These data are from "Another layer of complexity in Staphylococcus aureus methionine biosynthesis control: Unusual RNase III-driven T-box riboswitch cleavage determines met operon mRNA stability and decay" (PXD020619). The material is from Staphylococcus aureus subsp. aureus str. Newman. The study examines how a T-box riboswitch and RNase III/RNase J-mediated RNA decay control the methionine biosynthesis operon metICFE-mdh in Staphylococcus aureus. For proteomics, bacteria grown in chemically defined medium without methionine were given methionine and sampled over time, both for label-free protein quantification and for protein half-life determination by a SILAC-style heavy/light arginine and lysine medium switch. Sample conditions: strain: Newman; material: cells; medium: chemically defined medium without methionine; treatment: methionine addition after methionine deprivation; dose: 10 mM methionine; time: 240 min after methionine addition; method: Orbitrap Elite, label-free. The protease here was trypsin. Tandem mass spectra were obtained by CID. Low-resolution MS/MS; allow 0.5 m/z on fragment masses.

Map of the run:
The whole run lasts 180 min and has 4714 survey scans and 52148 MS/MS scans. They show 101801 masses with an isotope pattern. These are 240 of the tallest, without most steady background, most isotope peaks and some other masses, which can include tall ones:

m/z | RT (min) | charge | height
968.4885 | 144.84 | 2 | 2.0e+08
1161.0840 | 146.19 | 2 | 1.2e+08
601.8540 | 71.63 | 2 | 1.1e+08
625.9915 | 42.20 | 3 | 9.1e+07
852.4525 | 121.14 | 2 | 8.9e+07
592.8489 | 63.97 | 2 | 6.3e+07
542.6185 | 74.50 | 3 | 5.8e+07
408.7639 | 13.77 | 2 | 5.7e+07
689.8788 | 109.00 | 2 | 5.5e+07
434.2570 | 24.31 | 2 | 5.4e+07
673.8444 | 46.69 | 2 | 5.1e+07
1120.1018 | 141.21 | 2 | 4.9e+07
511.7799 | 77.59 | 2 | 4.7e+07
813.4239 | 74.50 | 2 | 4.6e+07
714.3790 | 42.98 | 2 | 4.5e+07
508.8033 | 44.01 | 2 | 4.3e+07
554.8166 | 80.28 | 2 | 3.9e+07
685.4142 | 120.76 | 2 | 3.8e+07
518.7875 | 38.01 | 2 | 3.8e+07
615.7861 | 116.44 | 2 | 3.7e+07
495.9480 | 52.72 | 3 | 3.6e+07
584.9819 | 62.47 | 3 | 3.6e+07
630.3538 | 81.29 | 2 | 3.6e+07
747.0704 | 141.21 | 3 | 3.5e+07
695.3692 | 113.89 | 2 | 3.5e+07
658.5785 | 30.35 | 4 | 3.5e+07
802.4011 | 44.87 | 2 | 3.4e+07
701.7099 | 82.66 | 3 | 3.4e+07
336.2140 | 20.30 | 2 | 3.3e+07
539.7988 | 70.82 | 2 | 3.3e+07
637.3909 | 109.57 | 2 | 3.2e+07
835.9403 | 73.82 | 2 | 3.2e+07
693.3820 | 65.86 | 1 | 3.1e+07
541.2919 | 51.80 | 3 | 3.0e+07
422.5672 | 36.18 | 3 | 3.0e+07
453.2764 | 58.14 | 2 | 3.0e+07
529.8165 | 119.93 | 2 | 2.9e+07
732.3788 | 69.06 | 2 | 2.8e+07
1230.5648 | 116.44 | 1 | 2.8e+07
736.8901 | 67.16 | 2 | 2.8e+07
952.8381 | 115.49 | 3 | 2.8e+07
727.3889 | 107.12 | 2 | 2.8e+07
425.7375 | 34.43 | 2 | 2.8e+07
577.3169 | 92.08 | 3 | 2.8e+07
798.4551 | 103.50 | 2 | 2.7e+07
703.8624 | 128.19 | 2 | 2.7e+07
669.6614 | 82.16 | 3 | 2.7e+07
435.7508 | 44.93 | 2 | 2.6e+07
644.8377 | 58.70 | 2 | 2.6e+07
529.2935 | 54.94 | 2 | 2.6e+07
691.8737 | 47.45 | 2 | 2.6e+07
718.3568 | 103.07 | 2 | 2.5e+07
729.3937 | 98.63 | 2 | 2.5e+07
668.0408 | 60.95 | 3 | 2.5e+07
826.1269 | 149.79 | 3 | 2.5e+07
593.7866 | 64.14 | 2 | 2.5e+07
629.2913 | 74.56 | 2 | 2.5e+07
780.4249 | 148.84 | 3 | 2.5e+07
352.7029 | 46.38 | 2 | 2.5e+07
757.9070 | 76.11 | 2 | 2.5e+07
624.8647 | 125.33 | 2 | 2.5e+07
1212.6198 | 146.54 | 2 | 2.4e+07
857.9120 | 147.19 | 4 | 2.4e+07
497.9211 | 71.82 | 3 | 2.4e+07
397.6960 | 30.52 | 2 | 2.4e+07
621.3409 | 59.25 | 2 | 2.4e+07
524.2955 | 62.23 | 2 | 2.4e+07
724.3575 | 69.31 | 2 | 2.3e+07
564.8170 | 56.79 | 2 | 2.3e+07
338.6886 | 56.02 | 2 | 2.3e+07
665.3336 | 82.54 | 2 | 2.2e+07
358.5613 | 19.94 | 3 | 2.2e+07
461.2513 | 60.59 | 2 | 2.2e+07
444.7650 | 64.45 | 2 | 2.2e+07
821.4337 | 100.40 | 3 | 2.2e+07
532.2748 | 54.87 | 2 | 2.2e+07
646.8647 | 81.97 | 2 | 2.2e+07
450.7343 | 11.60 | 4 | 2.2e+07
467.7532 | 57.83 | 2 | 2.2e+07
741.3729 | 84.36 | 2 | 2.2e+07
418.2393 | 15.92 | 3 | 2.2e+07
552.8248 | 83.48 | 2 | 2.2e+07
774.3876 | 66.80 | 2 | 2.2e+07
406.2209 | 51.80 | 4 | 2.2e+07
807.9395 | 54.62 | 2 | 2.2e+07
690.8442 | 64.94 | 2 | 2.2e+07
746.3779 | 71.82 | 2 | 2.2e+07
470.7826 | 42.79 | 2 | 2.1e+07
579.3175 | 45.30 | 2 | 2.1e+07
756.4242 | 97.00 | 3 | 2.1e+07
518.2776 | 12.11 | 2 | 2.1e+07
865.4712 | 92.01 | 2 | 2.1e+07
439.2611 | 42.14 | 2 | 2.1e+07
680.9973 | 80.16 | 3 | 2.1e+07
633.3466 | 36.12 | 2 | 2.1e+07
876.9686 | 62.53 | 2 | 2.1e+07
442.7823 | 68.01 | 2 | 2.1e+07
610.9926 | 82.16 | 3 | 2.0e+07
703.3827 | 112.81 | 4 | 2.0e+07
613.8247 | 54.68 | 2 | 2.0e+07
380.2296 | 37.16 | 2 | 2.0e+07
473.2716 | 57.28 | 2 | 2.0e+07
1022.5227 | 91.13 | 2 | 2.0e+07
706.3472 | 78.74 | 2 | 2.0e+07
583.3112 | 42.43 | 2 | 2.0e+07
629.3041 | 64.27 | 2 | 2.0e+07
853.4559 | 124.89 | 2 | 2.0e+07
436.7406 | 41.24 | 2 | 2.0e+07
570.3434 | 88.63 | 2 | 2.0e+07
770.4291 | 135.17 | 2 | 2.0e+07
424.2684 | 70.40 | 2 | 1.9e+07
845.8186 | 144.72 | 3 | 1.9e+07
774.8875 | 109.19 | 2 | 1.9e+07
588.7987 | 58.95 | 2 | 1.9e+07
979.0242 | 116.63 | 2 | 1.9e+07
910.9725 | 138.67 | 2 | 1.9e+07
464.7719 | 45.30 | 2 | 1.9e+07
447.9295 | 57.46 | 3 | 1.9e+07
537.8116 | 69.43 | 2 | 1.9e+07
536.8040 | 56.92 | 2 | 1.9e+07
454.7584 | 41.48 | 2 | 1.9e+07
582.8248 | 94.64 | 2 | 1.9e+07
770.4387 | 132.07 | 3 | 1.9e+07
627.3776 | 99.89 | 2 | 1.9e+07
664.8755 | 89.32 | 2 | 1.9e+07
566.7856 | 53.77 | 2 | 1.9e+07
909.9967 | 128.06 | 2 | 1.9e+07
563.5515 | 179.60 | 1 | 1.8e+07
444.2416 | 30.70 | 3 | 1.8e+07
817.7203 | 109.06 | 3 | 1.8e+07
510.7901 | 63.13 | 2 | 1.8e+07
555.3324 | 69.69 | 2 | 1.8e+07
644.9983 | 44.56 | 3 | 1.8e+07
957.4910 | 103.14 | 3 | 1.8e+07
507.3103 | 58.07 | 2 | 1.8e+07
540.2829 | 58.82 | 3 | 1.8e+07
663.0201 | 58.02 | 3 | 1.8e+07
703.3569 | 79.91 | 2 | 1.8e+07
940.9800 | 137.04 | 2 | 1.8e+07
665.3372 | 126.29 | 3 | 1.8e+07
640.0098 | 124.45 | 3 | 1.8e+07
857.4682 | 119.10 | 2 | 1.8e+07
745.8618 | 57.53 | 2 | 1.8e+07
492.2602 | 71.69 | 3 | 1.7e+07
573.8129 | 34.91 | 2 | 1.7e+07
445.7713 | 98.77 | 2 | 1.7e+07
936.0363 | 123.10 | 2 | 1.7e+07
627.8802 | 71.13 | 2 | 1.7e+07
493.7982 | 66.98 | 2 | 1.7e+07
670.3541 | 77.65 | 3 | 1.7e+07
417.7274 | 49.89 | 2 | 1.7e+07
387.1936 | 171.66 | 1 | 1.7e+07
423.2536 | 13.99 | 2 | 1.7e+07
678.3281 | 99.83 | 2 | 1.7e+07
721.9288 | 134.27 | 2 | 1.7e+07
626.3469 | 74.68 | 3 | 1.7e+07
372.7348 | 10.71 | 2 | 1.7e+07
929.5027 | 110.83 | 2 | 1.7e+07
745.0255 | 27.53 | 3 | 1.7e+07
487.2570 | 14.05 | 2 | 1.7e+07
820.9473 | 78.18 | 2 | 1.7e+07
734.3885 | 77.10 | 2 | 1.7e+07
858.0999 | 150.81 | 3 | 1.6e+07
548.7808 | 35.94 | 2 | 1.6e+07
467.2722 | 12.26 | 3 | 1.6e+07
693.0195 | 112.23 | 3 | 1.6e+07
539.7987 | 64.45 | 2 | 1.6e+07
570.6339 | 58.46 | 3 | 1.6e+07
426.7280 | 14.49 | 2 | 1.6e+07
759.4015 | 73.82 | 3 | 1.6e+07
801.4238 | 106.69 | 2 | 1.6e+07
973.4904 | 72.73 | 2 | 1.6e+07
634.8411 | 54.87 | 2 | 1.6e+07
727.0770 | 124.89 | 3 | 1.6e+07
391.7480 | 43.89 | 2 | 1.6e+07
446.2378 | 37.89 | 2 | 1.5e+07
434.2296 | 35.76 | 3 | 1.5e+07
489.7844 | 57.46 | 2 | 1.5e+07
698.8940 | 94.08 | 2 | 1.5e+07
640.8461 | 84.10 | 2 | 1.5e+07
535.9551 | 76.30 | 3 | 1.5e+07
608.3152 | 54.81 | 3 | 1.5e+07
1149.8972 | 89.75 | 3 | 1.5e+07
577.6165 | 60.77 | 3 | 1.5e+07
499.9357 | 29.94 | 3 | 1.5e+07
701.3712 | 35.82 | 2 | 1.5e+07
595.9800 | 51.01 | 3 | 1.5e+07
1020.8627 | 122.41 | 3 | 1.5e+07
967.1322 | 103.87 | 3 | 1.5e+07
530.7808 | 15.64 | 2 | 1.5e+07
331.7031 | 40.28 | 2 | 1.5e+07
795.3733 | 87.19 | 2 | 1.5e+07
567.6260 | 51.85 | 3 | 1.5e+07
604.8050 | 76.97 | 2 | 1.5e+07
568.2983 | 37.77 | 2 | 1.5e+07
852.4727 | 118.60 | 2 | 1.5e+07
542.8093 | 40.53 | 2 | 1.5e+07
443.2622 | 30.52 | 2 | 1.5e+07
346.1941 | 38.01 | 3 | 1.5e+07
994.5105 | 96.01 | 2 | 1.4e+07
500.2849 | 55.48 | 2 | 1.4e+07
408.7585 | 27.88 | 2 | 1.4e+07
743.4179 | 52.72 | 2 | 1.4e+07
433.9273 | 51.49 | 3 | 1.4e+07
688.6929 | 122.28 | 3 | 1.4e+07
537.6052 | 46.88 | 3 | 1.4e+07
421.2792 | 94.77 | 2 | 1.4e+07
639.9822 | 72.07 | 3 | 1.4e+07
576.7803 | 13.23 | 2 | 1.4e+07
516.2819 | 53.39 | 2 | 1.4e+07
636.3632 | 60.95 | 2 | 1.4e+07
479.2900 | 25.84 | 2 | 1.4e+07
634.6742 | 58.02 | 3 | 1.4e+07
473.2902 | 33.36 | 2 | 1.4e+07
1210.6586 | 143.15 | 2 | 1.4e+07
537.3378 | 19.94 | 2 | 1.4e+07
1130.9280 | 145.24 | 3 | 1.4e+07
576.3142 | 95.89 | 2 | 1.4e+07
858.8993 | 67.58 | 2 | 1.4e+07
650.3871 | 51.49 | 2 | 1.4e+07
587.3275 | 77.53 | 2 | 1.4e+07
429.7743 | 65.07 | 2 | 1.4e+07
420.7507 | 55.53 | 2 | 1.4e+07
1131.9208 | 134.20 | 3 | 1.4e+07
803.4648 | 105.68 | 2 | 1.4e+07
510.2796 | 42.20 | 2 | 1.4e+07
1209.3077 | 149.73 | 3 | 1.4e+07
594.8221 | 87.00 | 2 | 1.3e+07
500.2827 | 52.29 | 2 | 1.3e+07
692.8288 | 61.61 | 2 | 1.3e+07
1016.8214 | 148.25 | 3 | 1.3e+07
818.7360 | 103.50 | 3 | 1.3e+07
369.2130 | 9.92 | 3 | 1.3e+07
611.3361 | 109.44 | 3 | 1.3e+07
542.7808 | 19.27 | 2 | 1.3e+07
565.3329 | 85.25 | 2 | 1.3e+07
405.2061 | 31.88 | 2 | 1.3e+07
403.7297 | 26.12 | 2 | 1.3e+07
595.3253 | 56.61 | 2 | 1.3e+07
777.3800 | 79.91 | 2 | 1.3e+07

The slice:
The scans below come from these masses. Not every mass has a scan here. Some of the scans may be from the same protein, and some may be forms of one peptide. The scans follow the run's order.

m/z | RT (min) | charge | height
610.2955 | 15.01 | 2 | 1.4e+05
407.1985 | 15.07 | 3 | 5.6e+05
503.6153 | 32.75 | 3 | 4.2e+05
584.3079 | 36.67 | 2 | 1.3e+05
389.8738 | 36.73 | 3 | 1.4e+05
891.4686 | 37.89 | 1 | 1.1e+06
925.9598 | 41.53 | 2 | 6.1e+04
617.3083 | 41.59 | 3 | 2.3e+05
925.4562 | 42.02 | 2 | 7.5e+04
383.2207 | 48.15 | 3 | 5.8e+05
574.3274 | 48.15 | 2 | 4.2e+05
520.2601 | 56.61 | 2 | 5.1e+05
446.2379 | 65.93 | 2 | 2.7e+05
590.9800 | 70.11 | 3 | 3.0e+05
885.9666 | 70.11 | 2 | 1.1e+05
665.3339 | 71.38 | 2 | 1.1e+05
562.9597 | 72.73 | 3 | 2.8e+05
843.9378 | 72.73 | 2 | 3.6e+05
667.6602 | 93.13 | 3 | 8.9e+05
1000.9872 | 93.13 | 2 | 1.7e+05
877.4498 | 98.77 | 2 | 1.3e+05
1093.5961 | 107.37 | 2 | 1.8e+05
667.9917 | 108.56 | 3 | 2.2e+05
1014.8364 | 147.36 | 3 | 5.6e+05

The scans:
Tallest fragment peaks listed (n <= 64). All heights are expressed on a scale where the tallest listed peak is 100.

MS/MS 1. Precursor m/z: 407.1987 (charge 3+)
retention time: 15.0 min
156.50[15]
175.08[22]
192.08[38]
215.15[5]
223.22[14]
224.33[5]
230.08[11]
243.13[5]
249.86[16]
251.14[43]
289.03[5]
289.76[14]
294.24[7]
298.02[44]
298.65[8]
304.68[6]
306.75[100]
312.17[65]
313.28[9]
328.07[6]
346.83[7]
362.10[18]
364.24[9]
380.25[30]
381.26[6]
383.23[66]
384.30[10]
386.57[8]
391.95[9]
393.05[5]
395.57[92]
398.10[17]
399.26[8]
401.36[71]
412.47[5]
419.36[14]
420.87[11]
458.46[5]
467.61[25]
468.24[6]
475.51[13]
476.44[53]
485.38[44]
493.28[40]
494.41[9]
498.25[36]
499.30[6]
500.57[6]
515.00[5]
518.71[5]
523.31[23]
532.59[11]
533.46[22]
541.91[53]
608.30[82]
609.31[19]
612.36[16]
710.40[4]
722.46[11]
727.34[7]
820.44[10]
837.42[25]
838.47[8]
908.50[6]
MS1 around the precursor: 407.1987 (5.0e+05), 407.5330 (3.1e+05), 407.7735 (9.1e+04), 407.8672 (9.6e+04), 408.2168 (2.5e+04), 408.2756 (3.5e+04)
Marked peaks:
175.08	y1 +R
312.17	y2 +H
383.23	y3 +A
192.08	y3(2+)
498.25	y4 +D
249.86	y4(2+)
612.36	y5 +N
306.75	y5(2+)
727.34	y6 +D
364.24	y6(2+)
420.87	y7(2+) +I
485.38	y8(2+) +E
541.91	y9(2+) +L
251.14	b2 +HL
380.25	b3 +E
493.28	b4 +I
608.30	b5 +D
304.68	b5(2+)
722.46	b6 +N
837.42	b7 +D
419.36	b7(2+)
908.50	b8 +A
523.31	b9(2+) +H
294.24	y2-H2O
223.22	a2
362.10	b3-H2O or b6(2+)
401.36	p-H2O(3+)
381.26	b3 13C
384.30	y3 13C
494.41	b4 13C
499.30	y4 13C
609.31	b5 13C
838.47	b7 13C
Top candidate: HLEIDNDAHR
How sure: 0.99
Protein: Transcriptional regulatory protein SrrA (srrA, Q9L524)

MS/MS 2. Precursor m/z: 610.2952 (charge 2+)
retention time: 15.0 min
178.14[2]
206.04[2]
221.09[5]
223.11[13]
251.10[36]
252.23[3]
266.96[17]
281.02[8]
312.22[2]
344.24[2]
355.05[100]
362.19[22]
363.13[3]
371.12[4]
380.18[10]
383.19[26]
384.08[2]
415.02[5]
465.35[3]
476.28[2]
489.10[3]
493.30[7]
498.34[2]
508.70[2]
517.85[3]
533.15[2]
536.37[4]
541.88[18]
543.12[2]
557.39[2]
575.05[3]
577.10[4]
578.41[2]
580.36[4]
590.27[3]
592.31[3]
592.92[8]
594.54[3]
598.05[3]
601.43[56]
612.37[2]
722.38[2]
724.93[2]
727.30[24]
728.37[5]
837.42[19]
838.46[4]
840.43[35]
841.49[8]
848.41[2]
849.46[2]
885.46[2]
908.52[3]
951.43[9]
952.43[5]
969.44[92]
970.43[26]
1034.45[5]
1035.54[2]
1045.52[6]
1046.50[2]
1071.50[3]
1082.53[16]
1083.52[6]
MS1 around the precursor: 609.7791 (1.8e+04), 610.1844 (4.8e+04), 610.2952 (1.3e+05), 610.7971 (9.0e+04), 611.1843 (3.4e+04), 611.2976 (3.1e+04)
The same neutral mass as scan 1, at another charge and at about the same time. Shared peaks include scan 1's b6, b7, b8, y2, y3, y4, y6 and y9(2+).
Marked peaks:
312.22	y2 +HR
383.19	y3 +A
498.34	y4 +D
727.30	y6 +DN
840.43	y7 +I
969.44	y8 +E
1082.53	y9 +L
541.88	y9(2+)
251.10	b2 +HL
380.18	b3 +E
493.30	b4 +I
722.38	b6 +DN
837.42	b7 +D
908.52	b8 +A
1045.52	b9 +H
951.43	y8-H2O
362.19	b3-H2O
590.27	b5-H2O
223.11	a2
465.35	a4
580.36	a5
601.43	p-H2O(2+)
384.08	y3 13C
728.37	y6 13C
838.46	b7 13C
841.49	y7 13C
970.43	y8 13C
1046.50	b9 13C
1083.52	y9 13C
Top candidate: HLEIDNDAHR
How sure: 0.99
Protein: Transcriptional regulatory protein SrrA (srrA, Q9L524)

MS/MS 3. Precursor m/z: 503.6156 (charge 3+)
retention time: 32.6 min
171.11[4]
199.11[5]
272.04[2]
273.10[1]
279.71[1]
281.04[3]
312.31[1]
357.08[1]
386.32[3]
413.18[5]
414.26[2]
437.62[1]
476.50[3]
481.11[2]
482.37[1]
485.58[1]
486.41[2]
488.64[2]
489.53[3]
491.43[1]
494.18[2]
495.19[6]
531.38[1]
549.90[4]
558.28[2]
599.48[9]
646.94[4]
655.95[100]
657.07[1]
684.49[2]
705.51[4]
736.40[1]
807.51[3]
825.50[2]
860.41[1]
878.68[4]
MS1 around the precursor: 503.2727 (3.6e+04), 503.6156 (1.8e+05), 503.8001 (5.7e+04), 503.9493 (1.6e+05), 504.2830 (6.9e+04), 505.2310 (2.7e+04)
Marked peaks: no ion series assigned
Top candidate: unidentified

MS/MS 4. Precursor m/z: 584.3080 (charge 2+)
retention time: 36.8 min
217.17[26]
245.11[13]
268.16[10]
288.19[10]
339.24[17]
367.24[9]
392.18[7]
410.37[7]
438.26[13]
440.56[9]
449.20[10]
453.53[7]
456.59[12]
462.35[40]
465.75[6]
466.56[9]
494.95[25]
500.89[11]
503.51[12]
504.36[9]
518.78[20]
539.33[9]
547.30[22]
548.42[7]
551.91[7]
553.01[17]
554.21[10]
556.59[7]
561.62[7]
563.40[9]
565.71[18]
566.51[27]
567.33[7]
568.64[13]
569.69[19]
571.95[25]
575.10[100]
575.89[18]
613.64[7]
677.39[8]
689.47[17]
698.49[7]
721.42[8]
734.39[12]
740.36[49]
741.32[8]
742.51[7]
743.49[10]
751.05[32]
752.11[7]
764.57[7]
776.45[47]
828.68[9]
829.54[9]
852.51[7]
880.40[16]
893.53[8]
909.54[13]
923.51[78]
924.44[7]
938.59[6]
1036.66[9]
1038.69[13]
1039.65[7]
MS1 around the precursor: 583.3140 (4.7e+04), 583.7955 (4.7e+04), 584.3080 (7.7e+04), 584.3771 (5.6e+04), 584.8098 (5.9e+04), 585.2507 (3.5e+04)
Marked peaks:
503.51	y4
689.47	y6 +GE
776.45	y7 +S
923.51	y8 +F
462.35	y8(2+)
1036.66	y9 +L
518.78	y9(2+)
245.11	b2 +ML
392.18	b3 +F
893.53	b8
217.17	a2
575.10	p-H2O(2+)
924.44	y8 13C
Top candidate: MLFSGEEVKK
How sure: 0.99
Protein: ABC transporter ATP-binding protein (NWMN_1303, A0A0H3KCP0)

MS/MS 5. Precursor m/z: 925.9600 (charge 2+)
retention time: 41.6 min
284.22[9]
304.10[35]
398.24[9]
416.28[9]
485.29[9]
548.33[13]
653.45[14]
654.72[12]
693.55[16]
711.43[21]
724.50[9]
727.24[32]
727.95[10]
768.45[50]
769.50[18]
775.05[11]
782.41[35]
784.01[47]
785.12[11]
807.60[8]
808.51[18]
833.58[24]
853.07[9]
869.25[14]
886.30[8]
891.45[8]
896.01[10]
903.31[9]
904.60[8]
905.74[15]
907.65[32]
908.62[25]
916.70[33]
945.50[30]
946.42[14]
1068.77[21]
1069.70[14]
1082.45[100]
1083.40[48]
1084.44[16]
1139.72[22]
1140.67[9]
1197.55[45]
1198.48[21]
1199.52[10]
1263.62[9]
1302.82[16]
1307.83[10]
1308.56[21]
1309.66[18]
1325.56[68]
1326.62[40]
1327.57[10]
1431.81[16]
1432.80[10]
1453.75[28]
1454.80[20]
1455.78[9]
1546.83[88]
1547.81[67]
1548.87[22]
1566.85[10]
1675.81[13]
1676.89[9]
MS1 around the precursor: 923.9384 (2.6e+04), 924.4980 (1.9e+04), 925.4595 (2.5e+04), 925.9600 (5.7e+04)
Marked peaks:
304.10	y2 +ER
548.33	y4 +ED
711.43	y5 +Y
782.41	y6 +A
945.50	y7 +Y
1082.45	y8 +H
1197.55	y9 +D
1325.56	y10 +Q
1453.75	y11 +K
727.24	y11(2+)
1566.85	y12 +L
784.01	y12(2+)
833.58	y13(2+) +V
869.25	y14(2+) +A
284.22	b3 +LAV
653.45	b6 +LKQ
768.45	b7 +D
1068.77	b9 +HY
1139.72	b10 +A
1302.82	b11 +Y
1431.81	b12 +E
1546.83	b13 +D
1675.81	b14 +E
1308.56	y10-NH3
775.05	y12-H2O(2+)
916.70	p-H2O(2+)
769.50	b7 13C
946.42	y7 13C
1069.70	b9 13C
1083.40	y8 13C
1140.67	b10 13C
1198.48	y9 13C
1309.66	y10-NH3 13C
1326.62	y10 13C
1432.80	b12 13C
1454.80	y11 13C
1547.81	b13 13C
1676.89	b14 13C
Top candidate: LAVLKQDHYAYEDER selected as M+1
How sure: 0.99
Protein: ABC transporter ATP-binding protein (NWMN_1303, A0A0H3KCP0)

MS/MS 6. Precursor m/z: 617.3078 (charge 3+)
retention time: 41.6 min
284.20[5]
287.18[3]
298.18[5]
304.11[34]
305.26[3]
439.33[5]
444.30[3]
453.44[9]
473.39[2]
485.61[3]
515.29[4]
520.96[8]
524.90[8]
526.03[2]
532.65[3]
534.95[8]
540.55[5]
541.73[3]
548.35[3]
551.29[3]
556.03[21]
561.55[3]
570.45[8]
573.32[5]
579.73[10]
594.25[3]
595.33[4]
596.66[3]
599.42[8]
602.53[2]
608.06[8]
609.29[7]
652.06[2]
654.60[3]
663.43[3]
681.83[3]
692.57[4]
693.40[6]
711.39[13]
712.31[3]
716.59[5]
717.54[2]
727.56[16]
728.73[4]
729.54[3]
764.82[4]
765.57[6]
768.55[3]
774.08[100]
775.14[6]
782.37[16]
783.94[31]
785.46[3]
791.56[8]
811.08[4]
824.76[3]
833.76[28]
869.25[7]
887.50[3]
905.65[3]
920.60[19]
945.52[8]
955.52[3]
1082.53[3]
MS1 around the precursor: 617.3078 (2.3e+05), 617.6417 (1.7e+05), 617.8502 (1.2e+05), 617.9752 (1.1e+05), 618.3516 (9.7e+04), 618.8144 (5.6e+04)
Marked peaks:
304.11	y2 +ER
548.35	y4 +ED
711.39	y5 +Y
782.37	y6 +A
945.52	y7 +Y
473.39	y7(2+)
1082.53	y8 +H
599.42	y9(2+) +D
663.43	y10(2+) +Q
727.56	y11(2+) +K
783.94	y12(2+) +L
833.76	y13(2+) +V
556.03	y13(3+)
579.73	y14(3+) +A
284.20	b3 +LAV
768.55	b7
905.65	b8 +H
453.44	b8(2+)
534.95	b9(2+) +Y
570.45	b10(2+) +A
652.06	b11(2+) +Y
716.59	b12(2+) +E
774.08	b13(2+) +D
712.31	y5 13C
Top candidate: LAVLKQDHYAYEDER
How sure: 0.99
Protein: ABC transporter ATP-binding protein (NWMN_1303, A0A0H3KCP0)

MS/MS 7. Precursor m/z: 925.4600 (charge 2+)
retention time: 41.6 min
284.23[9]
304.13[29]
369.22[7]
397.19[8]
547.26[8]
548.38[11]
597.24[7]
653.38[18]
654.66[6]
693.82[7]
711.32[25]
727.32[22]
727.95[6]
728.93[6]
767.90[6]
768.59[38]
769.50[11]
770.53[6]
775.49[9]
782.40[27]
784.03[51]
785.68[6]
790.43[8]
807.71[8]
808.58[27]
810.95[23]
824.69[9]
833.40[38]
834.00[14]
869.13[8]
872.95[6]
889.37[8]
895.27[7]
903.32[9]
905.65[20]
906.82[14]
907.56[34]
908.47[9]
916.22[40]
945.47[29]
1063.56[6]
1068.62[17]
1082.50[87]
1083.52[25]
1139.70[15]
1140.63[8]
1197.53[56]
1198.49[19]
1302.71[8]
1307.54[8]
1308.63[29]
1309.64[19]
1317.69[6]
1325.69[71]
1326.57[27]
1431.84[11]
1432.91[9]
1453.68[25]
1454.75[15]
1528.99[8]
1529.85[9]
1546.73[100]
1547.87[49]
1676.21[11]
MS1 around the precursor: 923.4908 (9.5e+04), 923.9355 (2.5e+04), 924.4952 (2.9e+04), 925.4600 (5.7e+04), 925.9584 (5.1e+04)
Same neutral mass as scan 6, in a different charge state and at about the same time. Shared peaks include scan 6's y4, y5, y6, y7, y8, y11(2+), y12(2+) and y13(2+).
Marked peaks:
304.13	y2 +ER
548.38	y4 +ED
711.32	y5 +Y
782.40	y6 +A
945.47	y7 +Y
1082.50	y8 +H
1197.53	y9 +D
1325.69	y10 +Q
1453.68	y11 +K
727.32	y11(2+)
784.03	y12(2+) +L
833.40	y13(2+) +V
869.13	y14(2+) +A
284.23	b3 +LAV
397.19	b4 +L
653.38	b6 +KQ
768.59	b7 +D
905.65	b8 +H
1068.62	b9 +Y
1139.70	b10 +A
1302.71	b11 +Y
1431.84	b12 +E
1546.73	b13 +D
1307.54	y10-H2O
1308.63	y10-NH3
1529.85	b13-NH3
369.22	a4
916.22	p-H2O(2+)
769.50	b7 13C
906.82	b8 13C
1083.52	y8 13C
1140.63	b10 13C
1198.49	y9 13C
1309.64	y10-NH3 13C
1326.57	y10 13C
1432.91	b12 13C
1454.75	y11 13C
1547.87	b13 13C
Top candidate: LAVLKQDHYAYEDER
How sure: 0.99
Protein: ABC transporter ATP-binding protein (NWMN_1303, A0A0H3KCP0)

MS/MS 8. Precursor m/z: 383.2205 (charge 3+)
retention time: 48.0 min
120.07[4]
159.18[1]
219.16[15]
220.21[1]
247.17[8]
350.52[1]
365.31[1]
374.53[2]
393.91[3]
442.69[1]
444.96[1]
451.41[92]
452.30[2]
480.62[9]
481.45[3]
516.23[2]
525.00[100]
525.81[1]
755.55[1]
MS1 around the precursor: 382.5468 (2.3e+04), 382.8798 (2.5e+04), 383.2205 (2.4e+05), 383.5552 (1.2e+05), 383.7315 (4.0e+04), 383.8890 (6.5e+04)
Marked peaks:
393.91	y6(2+)
451.41	y7(2+) +D
525.00	y8(2+) +F
247.17	b2 +VF
219.16	a2
120.07	imm(F)
Top candidate: VFDREQLLK
How sure: 0.99
Protein: Transcriptional regulatory protein SrrA (srrA, Q9L524)

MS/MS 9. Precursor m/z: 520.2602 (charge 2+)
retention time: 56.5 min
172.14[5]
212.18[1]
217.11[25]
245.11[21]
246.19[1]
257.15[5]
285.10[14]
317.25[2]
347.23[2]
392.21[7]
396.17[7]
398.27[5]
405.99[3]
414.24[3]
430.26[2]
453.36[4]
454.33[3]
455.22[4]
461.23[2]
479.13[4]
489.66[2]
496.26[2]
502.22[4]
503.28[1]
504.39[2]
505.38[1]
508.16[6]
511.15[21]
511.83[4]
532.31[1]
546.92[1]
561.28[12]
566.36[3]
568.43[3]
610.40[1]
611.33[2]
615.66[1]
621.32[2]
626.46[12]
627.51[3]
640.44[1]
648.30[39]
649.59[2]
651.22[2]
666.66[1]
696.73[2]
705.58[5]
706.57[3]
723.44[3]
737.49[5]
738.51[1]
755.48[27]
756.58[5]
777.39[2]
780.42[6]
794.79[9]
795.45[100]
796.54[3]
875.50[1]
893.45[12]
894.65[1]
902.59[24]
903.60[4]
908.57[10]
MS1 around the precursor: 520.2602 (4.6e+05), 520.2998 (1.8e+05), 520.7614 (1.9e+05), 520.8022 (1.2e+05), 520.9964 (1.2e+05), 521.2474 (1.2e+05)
Relative to scan 4, this peptide measures about 128.10 Da lighter. Recurring here: that scan's b2, b3 and b8. Moved by the same mass, divided by the ion's charge: scan 4's y6 to 561.28 (y5 here), y7 to 648.30 (y6 here), y8 to 795.45 (y7 here), y8(2+) to 398.27 (y7(2+) here), y9 to 908.57 (y8 here).
Marked peaks:
561.28	y5
648.30	y6 +S
795.45	y7 +F
398.27	y7(2+)
908.57	y8 +L
245.11	b2 +ML
392.21	b3 +F
479.13	b4 +S
893.45	b8
777.39	y7-H2O
217.11	a2
511.15	p-H2O(2+)
796.54	y7 13C
Top candidate: MLFSGEEVK
How sure: 0.99
Protein: ABC transporter ATP-binding protein (NWMN_1303, A0A0H3KCP0)

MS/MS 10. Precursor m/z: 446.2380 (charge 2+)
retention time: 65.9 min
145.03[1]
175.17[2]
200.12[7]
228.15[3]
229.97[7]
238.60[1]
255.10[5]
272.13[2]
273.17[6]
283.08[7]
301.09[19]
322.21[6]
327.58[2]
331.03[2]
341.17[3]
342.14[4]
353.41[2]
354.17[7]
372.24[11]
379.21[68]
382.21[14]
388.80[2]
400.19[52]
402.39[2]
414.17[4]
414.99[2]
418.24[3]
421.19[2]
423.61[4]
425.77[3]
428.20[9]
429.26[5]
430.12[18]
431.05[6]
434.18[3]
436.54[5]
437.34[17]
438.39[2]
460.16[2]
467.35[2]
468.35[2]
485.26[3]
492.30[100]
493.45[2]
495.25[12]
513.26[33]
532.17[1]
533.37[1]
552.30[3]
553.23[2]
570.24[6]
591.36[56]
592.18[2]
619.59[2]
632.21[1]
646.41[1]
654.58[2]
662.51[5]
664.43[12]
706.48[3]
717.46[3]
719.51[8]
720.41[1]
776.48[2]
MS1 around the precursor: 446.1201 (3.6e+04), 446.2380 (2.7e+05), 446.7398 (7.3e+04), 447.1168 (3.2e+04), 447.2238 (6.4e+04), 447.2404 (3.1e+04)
Marked peaks:
322.21	y2 +FR
379.21	y3 +G
492.30	y4 +L
354.17	y6(2+) +SQ
400.19	b4
513.26	b5 +L
570.24	b6 +G
717.46	b7 +F
382.21	b4-H2O
495.25	b5-H2O
552.30	b6-H2O
372.24	a4
485.26	a5
437.34	p-H2O(2+)
493.45	y4 13C
Top candidate: SPSQLGFR
How sure: 0.99
Protein: Heat-inducible transcription repressor HrcA (hrcA, A6QHC5)

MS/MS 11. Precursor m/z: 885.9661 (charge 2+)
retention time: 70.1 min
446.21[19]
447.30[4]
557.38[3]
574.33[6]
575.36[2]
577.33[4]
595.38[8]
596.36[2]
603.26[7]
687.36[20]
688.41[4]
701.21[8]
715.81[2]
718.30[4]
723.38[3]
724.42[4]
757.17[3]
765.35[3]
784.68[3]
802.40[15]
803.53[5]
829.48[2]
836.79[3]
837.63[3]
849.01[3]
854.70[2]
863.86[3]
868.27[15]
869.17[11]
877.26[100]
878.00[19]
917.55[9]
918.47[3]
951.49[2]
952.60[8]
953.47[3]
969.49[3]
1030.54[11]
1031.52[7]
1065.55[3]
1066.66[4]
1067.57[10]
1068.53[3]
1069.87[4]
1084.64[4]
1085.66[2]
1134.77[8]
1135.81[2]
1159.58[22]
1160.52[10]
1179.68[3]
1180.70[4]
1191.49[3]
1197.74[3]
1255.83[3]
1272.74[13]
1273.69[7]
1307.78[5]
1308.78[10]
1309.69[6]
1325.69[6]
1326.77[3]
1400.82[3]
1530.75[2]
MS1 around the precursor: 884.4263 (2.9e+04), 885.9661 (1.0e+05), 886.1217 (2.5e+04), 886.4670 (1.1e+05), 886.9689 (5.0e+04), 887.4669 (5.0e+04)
Marked peaks:
446.21	y4
574.33	y5 +Q
687.36	y6 +I
802.40	y7 +D
917.55	y8 +D
1030.54	y9 +L
1159.58	y10 +E
1272.74	y11 +I
1400.82	y12 +K
701.21	y12(2+)
969.49	b8
1084.64	b9 +D
1197.74	b10 +I
1325.69	b11 +Q
557.38	y5-NH3
595.38	b5-NH3
723.38	b6-H2O
724.42	b6-NH3
951.49	b8-H2O
952.60	b8-NH3
1066.66	b9-H2O
1067.57	b9-NH3
1179.68	b10-H2O
1180.70	b10-NH3
1307.78	b11-H2O
1308.78	b11-NH3
877.26	p-H2O(2+)
447.30	y4 13C
575.36	y5 13C
596.36	b5-NH3 13C
688.41	y6 13C
803.53	y7 13C
918.47	y8 13C
953.47	b8-NH3 13C
1031.52	y9 13C
1068.53	b9-NH3 13C
1085.66	b9 13C
1160.52	y10 13C
1273.69	y11 13C
1309.69	b11-NH3 13C
1326.77	b11 13C
Top candidate: QLEKIELDDIQPSSR
How sure: 0.99
Protein: ABC transporter ATP-binding protein (NWMN_1303, A0A0H3KCP0)

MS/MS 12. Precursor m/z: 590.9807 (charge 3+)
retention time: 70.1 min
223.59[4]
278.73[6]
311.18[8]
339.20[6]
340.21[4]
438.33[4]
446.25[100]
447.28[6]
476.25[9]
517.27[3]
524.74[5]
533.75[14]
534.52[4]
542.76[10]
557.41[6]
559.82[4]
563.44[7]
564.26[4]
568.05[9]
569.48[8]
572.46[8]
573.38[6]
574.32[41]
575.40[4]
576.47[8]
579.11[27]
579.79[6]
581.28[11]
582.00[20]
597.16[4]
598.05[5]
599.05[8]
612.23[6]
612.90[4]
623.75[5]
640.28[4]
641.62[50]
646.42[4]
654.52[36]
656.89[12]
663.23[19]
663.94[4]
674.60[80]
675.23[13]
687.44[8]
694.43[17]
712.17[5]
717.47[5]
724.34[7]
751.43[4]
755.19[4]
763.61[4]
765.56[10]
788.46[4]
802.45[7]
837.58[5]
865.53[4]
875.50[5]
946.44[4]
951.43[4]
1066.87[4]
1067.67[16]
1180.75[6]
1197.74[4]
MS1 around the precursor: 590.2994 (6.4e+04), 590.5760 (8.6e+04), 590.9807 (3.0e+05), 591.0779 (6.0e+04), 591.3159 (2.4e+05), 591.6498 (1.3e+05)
Same neutral mass as scan 11, in a different charge state and at about the same time. Shared peaks include scan 11's b10, y4, y5, y6 and y7.
Marked peaks:
446.25	y4
574.32	y5 +Q
687.44	y6 +I
802.45	y7 +D
765.56	y13(2+)
542.76	b9(2+)
1197.74	b10 +I
663.23	b11(2+) +Q
712.17	b12(2+) +P
476.25	b8-H2O(2+)
533.75	b9-H2O(2+)
654.52	b11-H2O(2+)
447.28	y4 13C
575.40	y5 13C
Top candidate: QLEKIELDDIQPSSR
How sure: 0.99
Protein: ABC transporter ATP-binding protein (NWMN_1303, A0A0H3KCP0)

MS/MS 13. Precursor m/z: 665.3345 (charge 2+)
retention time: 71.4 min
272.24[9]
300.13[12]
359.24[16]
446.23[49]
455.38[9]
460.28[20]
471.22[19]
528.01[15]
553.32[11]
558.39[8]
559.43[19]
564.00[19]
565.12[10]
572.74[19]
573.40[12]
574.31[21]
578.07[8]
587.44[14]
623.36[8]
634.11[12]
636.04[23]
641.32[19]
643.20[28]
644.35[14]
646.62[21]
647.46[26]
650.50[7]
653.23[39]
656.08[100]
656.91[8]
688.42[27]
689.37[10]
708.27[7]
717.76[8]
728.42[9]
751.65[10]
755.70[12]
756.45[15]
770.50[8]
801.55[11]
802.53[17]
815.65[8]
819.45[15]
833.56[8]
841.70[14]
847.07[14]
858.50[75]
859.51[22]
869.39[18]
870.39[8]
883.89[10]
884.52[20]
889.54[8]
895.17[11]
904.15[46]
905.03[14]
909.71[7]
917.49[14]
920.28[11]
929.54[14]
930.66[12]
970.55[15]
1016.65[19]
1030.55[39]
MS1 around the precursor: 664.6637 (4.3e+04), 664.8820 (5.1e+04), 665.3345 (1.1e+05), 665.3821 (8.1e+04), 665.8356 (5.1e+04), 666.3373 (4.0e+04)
Compared with scan 11, the neutral mass is about 441.26 Da lighter. Shared peaks include scan 11's y4, y5, y7, y8 and y9. Shifted by that mass: scan 11's b10 to 756.45 (b6 here), b11 to 884.52 (b7 here).
Marked peaks:
446.23	y4
574.31	y5 +Q
802.53	y7 +DI
917.49	y8 +D
1030.55	y9 +L
300.13	b2 +(cam)-IE
756.45	b6
884.52	b7 +Q
272.24	a2
728.42	a6
656.08	p-H2O(2+)
Top candidate: (cam)-IELDDIQPSSR
How sure: 0.65
Close rivals: IE(cam)LDDIQPSSR (prob. 0.10); another sequence or form (prob. 0.25)
Positional isomers that this scan does not fully resolve.
Protein: ABC transporter ATP-binding protein (NWMN_1303, A0A0H3KCP0), if the peptide is right

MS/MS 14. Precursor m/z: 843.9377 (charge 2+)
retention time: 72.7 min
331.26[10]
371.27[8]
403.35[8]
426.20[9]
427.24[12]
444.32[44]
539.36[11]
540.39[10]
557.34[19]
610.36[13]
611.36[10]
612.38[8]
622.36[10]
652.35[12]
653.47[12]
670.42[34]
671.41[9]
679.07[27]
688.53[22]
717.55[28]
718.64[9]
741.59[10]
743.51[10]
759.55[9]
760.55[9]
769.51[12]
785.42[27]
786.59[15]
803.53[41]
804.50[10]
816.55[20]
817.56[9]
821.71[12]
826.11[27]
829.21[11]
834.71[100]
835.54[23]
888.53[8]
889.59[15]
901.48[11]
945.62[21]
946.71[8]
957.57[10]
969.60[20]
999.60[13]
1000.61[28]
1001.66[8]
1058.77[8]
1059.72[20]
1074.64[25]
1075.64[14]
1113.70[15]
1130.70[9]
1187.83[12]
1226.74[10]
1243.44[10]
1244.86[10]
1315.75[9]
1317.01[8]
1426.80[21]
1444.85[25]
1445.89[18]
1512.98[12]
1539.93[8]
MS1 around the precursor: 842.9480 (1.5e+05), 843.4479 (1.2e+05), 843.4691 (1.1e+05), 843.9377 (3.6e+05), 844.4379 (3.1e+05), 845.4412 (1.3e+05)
Marked peaks:
688.53	y5
803.53	y6 +D
1130.70	y9 +IVD
622.36	y10(2+) +L
679.07	y11(2+) +I
743.51	y12(2+) +E
331.26	b3 +SNE
557.34	b5 +IL
670.42	b6 +I
769.51	b7 +V
999.60	b9 +DD
785.42	y6-H2O
901.48	y7-NH3
1226.74	y10-NH3
426.20	b4-H2O
427.24	b4-NH3
539.36	b5-H2O
652.35	b6-H2O
444.32	b4 or y3
834.71	p-H2O(2+)
786.59	y6-H2O 13C
804.50	y6 13C
Top candidate: SNEILIVDDEDRIR
How sure: 0.99
Protein: Transcriptional regulatory protein SrrA (srrA, Q9L524)

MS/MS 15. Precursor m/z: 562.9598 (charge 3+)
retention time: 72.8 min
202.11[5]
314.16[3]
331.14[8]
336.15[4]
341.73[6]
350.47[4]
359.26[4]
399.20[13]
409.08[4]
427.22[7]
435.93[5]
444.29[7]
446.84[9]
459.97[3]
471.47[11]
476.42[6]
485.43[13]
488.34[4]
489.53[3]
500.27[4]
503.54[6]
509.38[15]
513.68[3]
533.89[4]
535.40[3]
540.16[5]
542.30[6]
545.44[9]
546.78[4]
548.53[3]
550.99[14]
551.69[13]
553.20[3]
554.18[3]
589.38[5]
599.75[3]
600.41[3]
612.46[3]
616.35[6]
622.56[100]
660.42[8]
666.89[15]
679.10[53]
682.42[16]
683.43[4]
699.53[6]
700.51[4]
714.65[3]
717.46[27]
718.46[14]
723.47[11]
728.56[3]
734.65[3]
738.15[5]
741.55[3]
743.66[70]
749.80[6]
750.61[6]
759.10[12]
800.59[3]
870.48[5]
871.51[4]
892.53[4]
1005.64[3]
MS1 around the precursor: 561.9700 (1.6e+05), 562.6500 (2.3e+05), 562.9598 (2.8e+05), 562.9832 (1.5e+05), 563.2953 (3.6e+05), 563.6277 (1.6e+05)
Same neutral mass as scan 14, in a different charge state and at about the same time. Recurring here: scan 14's b3, y11(2+) and y12(2+).
Marked peaks:
459.97	y7(2+)
509.38	y8(2+) +V
679.10	y11(2+) +ILI
743.66	y12(2+) +E
800.59	y13(2+) +N
202.11	b2 +SN
331.14	b3 +E
622.56	y10(2+) or b11(2+)
Top candidate: SNEILIVDDEDRIR
How sure: 0.99
Protein: Transcriptional regulatory protein SrrA (srrA, Q9L524)

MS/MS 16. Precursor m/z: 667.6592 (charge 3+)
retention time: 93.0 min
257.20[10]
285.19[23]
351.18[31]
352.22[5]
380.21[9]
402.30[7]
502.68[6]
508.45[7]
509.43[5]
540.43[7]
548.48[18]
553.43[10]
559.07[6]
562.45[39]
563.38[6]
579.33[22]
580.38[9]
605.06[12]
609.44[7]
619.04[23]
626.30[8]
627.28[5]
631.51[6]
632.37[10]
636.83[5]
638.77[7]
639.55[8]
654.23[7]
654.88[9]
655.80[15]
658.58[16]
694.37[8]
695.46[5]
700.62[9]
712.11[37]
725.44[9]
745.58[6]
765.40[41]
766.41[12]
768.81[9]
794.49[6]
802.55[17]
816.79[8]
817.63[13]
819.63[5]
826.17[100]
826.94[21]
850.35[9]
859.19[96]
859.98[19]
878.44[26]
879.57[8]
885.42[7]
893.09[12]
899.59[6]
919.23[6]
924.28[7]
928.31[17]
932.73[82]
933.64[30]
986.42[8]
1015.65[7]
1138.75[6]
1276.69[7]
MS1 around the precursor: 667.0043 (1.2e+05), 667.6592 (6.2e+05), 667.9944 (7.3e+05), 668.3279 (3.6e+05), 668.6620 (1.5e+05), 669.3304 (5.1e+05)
Marked peaks:
351.18	y3 +FGK
579.33	y5 +LD
694.37	y6 +D
765.40	y7 +A
878.44	y8 +I
1015.65	y9 +H
508.45	y9(2+)
559.07	y10(2+) +T
1276.69	y11 +C(cam)
638.77	y11(2+)
745.58	y13(2+) +NV
802.55	y14(2+) +N
859.19	y15(2+) +L
932.73	y16(2+) +F
285.19	b2 +HF
626.30	b5 +LNN
725.44	b6 +V
885.42	b7 +C(cam)
986.42	b8 +T
562.45	b9(2+) +H
712.11	b12(2+) +IAD
768.81	b13(2+) +L
826.17	b14(2+) +D
899.59	b15(2+) +F
928.31	b16(2+) +G
380.21	b3-H2O
553.43	b9-H2O(2+)
257.20	a2
619.04	b10(2+) or b16(3+)
352.22	y3 13C
580.38	y5 13C
695.46	y6 13C
766.41	y7 13C
879.57	y8 13C
Top candidate: HFLNNVC(cam)THIADLDFGK
How sure: 0.99
Protein: ABC transporter ATP-binding protein (NWMN_1303, A0A0H3KCP0)

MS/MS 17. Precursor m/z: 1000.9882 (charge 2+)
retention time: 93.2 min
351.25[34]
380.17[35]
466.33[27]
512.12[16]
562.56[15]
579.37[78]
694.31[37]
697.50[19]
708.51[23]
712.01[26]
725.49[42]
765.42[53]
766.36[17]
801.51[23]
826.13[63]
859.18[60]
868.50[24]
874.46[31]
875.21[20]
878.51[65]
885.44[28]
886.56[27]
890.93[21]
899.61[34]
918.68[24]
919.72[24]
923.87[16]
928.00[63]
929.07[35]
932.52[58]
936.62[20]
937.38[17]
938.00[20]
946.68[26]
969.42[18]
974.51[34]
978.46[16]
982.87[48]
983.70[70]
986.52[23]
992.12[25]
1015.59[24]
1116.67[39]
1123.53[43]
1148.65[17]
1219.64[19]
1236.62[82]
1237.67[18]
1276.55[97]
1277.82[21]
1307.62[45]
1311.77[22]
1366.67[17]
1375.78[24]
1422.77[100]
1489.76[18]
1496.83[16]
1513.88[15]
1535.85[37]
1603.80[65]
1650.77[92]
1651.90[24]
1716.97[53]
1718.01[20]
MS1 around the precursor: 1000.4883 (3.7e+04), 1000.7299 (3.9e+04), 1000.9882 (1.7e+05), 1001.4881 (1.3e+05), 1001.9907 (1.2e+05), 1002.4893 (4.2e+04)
The same neutral mass as scan 16, in a different charge state and at about the same time. Shared peaks include that scan's y5, y6, y7, y8, y9, y11, y15(2+) and y16(2+).
Marked peaks:
351.25	y3 +FGK
466.33	y4 +D
579.37	y5 +L
694.31	y6 +D
765.42	y7 +A
878.51	y8 +I
1015.59	y9 +H
1116.67	y10 +T
1276.55	y11 +C(cam)
1375.78	y12 +V
1489.76	y13 +N
1603.80	y14 +N
1716.97	y15 +L
859.18	y15(2+)
932.52	y16(2+) +F
512.12	b4
725.49	b6 +NV
885.44	b7 +C(cam)
986.52	b8 +T
1123.53	b9 +H
1236.62	b10 +I
1307.62	b11 +A
1422.77	b12 +D
712.01	b12(2+)
1535.85	b13 +L
1650.77	b14 +D
826.13	b14(2+)
899.61	b15(2+) +F
928.00	b16(2+) +G
380.17	b3-H2O
708.51	b6-NH3
868.50	b7-NH3
969.42	b8-NH3
1219.64	b10-NH3
697.50	a6
992.12	p-H2O(2+)
766.36	y7 13C
1237.67	b10 13C
1651.90	b14 13C
1718.01	y15 13C
Top candidate: HFLNNVC(cam)THIADLDFGK
How sure: 0.99
Protein: ABC transporter ATP-binding protein (NWMN_1303, A0A0H3KCP0)

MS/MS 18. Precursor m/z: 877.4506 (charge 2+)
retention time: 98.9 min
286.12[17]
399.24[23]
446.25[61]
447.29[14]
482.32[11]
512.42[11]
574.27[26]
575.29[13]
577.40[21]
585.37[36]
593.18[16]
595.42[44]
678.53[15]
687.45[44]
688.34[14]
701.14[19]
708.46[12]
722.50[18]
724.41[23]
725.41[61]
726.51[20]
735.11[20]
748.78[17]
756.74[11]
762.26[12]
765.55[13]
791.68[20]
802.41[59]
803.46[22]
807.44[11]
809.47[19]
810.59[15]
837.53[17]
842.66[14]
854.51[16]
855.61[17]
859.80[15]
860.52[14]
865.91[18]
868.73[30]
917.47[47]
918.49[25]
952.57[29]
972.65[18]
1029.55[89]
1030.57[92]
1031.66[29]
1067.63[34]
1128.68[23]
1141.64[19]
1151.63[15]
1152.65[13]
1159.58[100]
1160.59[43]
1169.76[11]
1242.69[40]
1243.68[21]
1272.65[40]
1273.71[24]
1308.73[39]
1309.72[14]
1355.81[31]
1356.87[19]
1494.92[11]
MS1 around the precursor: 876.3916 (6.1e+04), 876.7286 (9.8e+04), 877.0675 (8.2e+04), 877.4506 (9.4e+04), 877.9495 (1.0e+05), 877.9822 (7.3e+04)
Against scan 11, this peptide measures about 17.03 Da lighter. Shared peaks include that scan's y5, y6, y7, y8, y9, y10, y11 and y12(2+). Moved by the same mass: scan 11's b8 to 952.57, b9 to 1067.63, b11 to 1308.73.
Marked peaks:
446.25	y4
574.27	y5 +Q
687.45	y6 +I
802.41	y7 +D
917.47	y8 +D
1030.57	y9 +L
1159.58	y10 +E
1272.65	y11 +I
701.14	y12(2+) +K
765.55	y13(2+) +E
482.32	b4
595.42	b5 +I
724.41	b6 +E
837.53	b7 +L
952.57	b8 +D
1067.63	b9 +D
1308.73	b11 +IQ
577.40	b5-H2O
809.47	a7
868.73	p-H2O(2+)
447.29	y4 13C
575.29	y5 13C
688.34	y6 13C
803.46	y7 13C
918.49	y8 13C
1031.66	y9 13C
1160.59	y10 13C
1273.71	y11 13C
1309.72	b11 13C
Top candidate: (pyro)-QLEKIELDDIQPSSR
How sure: 0.99
Protein: ABC transporter ATP-binding protein (NWMN_1303, A0A0H3KCP0)

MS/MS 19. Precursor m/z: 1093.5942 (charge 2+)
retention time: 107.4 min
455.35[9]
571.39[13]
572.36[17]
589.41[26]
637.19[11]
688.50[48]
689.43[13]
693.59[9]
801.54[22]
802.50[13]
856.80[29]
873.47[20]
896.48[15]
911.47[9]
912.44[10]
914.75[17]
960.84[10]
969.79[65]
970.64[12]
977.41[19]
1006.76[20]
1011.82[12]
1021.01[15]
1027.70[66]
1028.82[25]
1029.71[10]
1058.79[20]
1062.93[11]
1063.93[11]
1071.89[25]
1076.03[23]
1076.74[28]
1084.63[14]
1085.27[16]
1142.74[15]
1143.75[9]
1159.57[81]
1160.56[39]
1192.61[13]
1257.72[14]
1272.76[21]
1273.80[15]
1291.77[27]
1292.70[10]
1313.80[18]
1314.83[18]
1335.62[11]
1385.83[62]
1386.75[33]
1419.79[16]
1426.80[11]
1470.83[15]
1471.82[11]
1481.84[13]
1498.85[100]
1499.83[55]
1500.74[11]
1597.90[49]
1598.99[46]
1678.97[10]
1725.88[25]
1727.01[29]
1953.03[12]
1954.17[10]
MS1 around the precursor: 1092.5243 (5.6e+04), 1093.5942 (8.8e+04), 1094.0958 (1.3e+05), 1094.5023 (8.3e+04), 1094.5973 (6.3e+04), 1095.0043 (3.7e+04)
Marked peaks:
589.41	y5
688.50	y6 +V
801.54	y7 +I
914.75	y8 +L
1027.70	y9 +L
1142.74	y10 +D
1313.80	y12 +GN
1426.80	y13 +I
856.80	y15(2+) +RE
969.79	y17(2+) +PE
873.47	b7
1159.57	b10 +GND
1272.76	b11 +L
1385.83	b12 +L
693.59	b12(2+)
1498.85	b13 +I
1597.90	b14 +V
1725.88	b15 +Q
1953.03	b17 +NL
571.39	y5-H2O
912.44	b8-H2O
1481.84	b13-NH3
1470.83	a13
1084.63	p-H2O(2+)
689.43	y6 13C
802.50	y7 13C
1028.82	y9 13C
1143.75	y10 13C
1160.56	b10 13C
1273.80	b11 13C
1314.83	y12 13C
1386.75	b12 13C
1499.83	b13 13C
1598.99	b14 13C
1727.01	b15 13C
1954.17	b17 13C
Top candidate: FTPEREIGNDLLIVQNLSK
How sure: 0.99
Protein: ABC transporter ATP-binding protein (NWMN_1303, A0A0H3KCP0)

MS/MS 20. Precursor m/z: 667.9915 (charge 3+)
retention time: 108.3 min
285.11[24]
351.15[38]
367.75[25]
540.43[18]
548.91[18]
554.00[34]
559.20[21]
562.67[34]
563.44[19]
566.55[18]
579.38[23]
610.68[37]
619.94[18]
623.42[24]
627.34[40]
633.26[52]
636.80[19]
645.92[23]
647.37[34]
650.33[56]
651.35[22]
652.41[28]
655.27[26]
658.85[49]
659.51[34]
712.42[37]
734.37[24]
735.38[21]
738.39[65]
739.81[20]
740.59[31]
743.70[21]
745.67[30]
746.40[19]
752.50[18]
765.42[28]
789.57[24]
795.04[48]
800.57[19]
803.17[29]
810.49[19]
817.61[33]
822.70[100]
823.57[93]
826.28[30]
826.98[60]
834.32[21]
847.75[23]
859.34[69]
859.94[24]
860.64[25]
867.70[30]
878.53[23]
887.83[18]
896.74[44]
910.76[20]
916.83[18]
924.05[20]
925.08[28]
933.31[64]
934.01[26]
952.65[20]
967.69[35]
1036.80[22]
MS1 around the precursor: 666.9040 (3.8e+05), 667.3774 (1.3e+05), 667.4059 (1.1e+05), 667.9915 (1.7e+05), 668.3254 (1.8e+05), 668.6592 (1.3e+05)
Compared with scan 17, this peptide measures about 0.99 Da heavier. The peaks in common include that scan's b12(2+), b14(2+), y3, y5, y7, y8 and y15(2+).
Marked peaks:
351.15	y3 +FGK
579.38	y5 +LD
765.42	y7 +AD
878.53	y8 +I
559.20	y10(2+) +TH
803.17	y14(2+)
859.34	y15(2+) +L
933.31	y16(2+) +F
285.11	b2 +HF
627.34	b5 +LNN(deam)
562.67	b9(2+)
655.27	b11(2+) +IA
712.42	b12(2+) +D
826.28	b14(2+) +LD
645.92	b11-H2O(2+)
Top candidate: HFLNN(deam)VC(cam)THIADLDFGK
How sure: 0.60
Close rivals: HFLN(deam)NVC(cam)THIADLDFGK (prob. 0.35)
Positional isomers that this scan does not fully resolve.
Protein: ABC transporter ATP-binding protein (NWMN_1303, A0A0H3KCP0)

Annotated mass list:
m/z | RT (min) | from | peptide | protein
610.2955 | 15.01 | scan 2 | HLEIDNDAHR | srrA
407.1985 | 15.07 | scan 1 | HLEIDNDAHR | srrA
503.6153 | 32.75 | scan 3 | not assigned | -
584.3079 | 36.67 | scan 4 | MLFSGEEVKK | ABC transporter ATP-binding protein (A0A0H3KCP0)
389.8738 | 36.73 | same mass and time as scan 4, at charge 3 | MLFSGEEVKK | ABC transporter ATP-binding protein (A0A0H3KCP0)
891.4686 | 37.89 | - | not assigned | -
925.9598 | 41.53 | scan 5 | LAVLKQDHYAYEDER selected as M+1 | ABC transporter ATP-binding protein (A0A0H3KCP0)
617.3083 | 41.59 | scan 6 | LAVLKQDHYAYEDER | ABC transporter ATP-binding protein (A0A0H3KCP0)
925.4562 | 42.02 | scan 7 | LAVLKQDHYAYEDER | ABC transporter ATP-binding protein (A0A0H3KCP0)
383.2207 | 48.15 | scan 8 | VFDREQLLK | srrA
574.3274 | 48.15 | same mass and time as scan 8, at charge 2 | VFDREQLLK | srrA
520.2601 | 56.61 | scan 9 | MLFSGEEVK | ABC transporter ATP-binding protein (A0A0H3KCP0)
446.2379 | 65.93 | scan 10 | SPSQLGFR | hrcA
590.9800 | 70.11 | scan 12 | QLEKIELDDIQPSSR | ABC transporter ATP-binding protein (A0A0H3KCP0)
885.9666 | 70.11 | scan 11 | QLEKIELDDIQPSSR | ABC transporter ATP-binding protein (A0A0H3KCP0)
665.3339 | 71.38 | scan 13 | (cam)-IELDDIQPSSR (uncertain) | ABC transporter ATP-binding protein (A0A0H3KCP0), if the peptide is right
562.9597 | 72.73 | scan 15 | SNEILIVDDEDRIR | srrA
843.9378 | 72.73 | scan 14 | SNEILIVDDEDRIR | srrA
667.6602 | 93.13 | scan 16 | HFLNNVC(cam)THIADLDFGK | ABC transporter ATP-binding protein (A0A0H3KCP0)
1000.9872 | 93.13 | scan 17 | HFLNNVC(cam)THIADLDFGK | ABC transporter ATP-binding protein (A0A0H3KCP0)
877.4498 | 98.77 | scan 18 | (pyro)-QLEKIELDDIQPSSR | ABC transporter ATP-binding protein (A0A0H3KCP0)
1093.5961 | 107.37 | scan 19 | FTPEREIGNDLLIVQNLSK | ABC transporter ATP-binding protein (A0A0H3KCP0)
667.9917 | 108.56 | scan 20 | HFLNN(deam)VC(cam)THIADLDFGK (site uncertain) | ABC transporter ATP-binding protein (A0A0H3KCP0)
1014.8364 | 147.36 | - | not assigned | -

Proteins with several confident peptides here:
- Scans 1, 2, 8, 14 and 15: 3 peptides of Transcriptional regulatory protein SrrA (srrA, Q9L524). These scans cover residues 2-15, 140-149 and 177-185 of its 241 residues.
- Scans 4, 5, 6, 7, 9, 11, 12, 16, 17, 18, 19 and 20: 6 peptides of ABC transporter ATP-binding protein (NWMN_1303, A0A0H3KCP0). These scans cover residues 66-80, 213-229, 288-302, 309-327 and 427-436 of its 533 residues. Scan 13 may belong here too.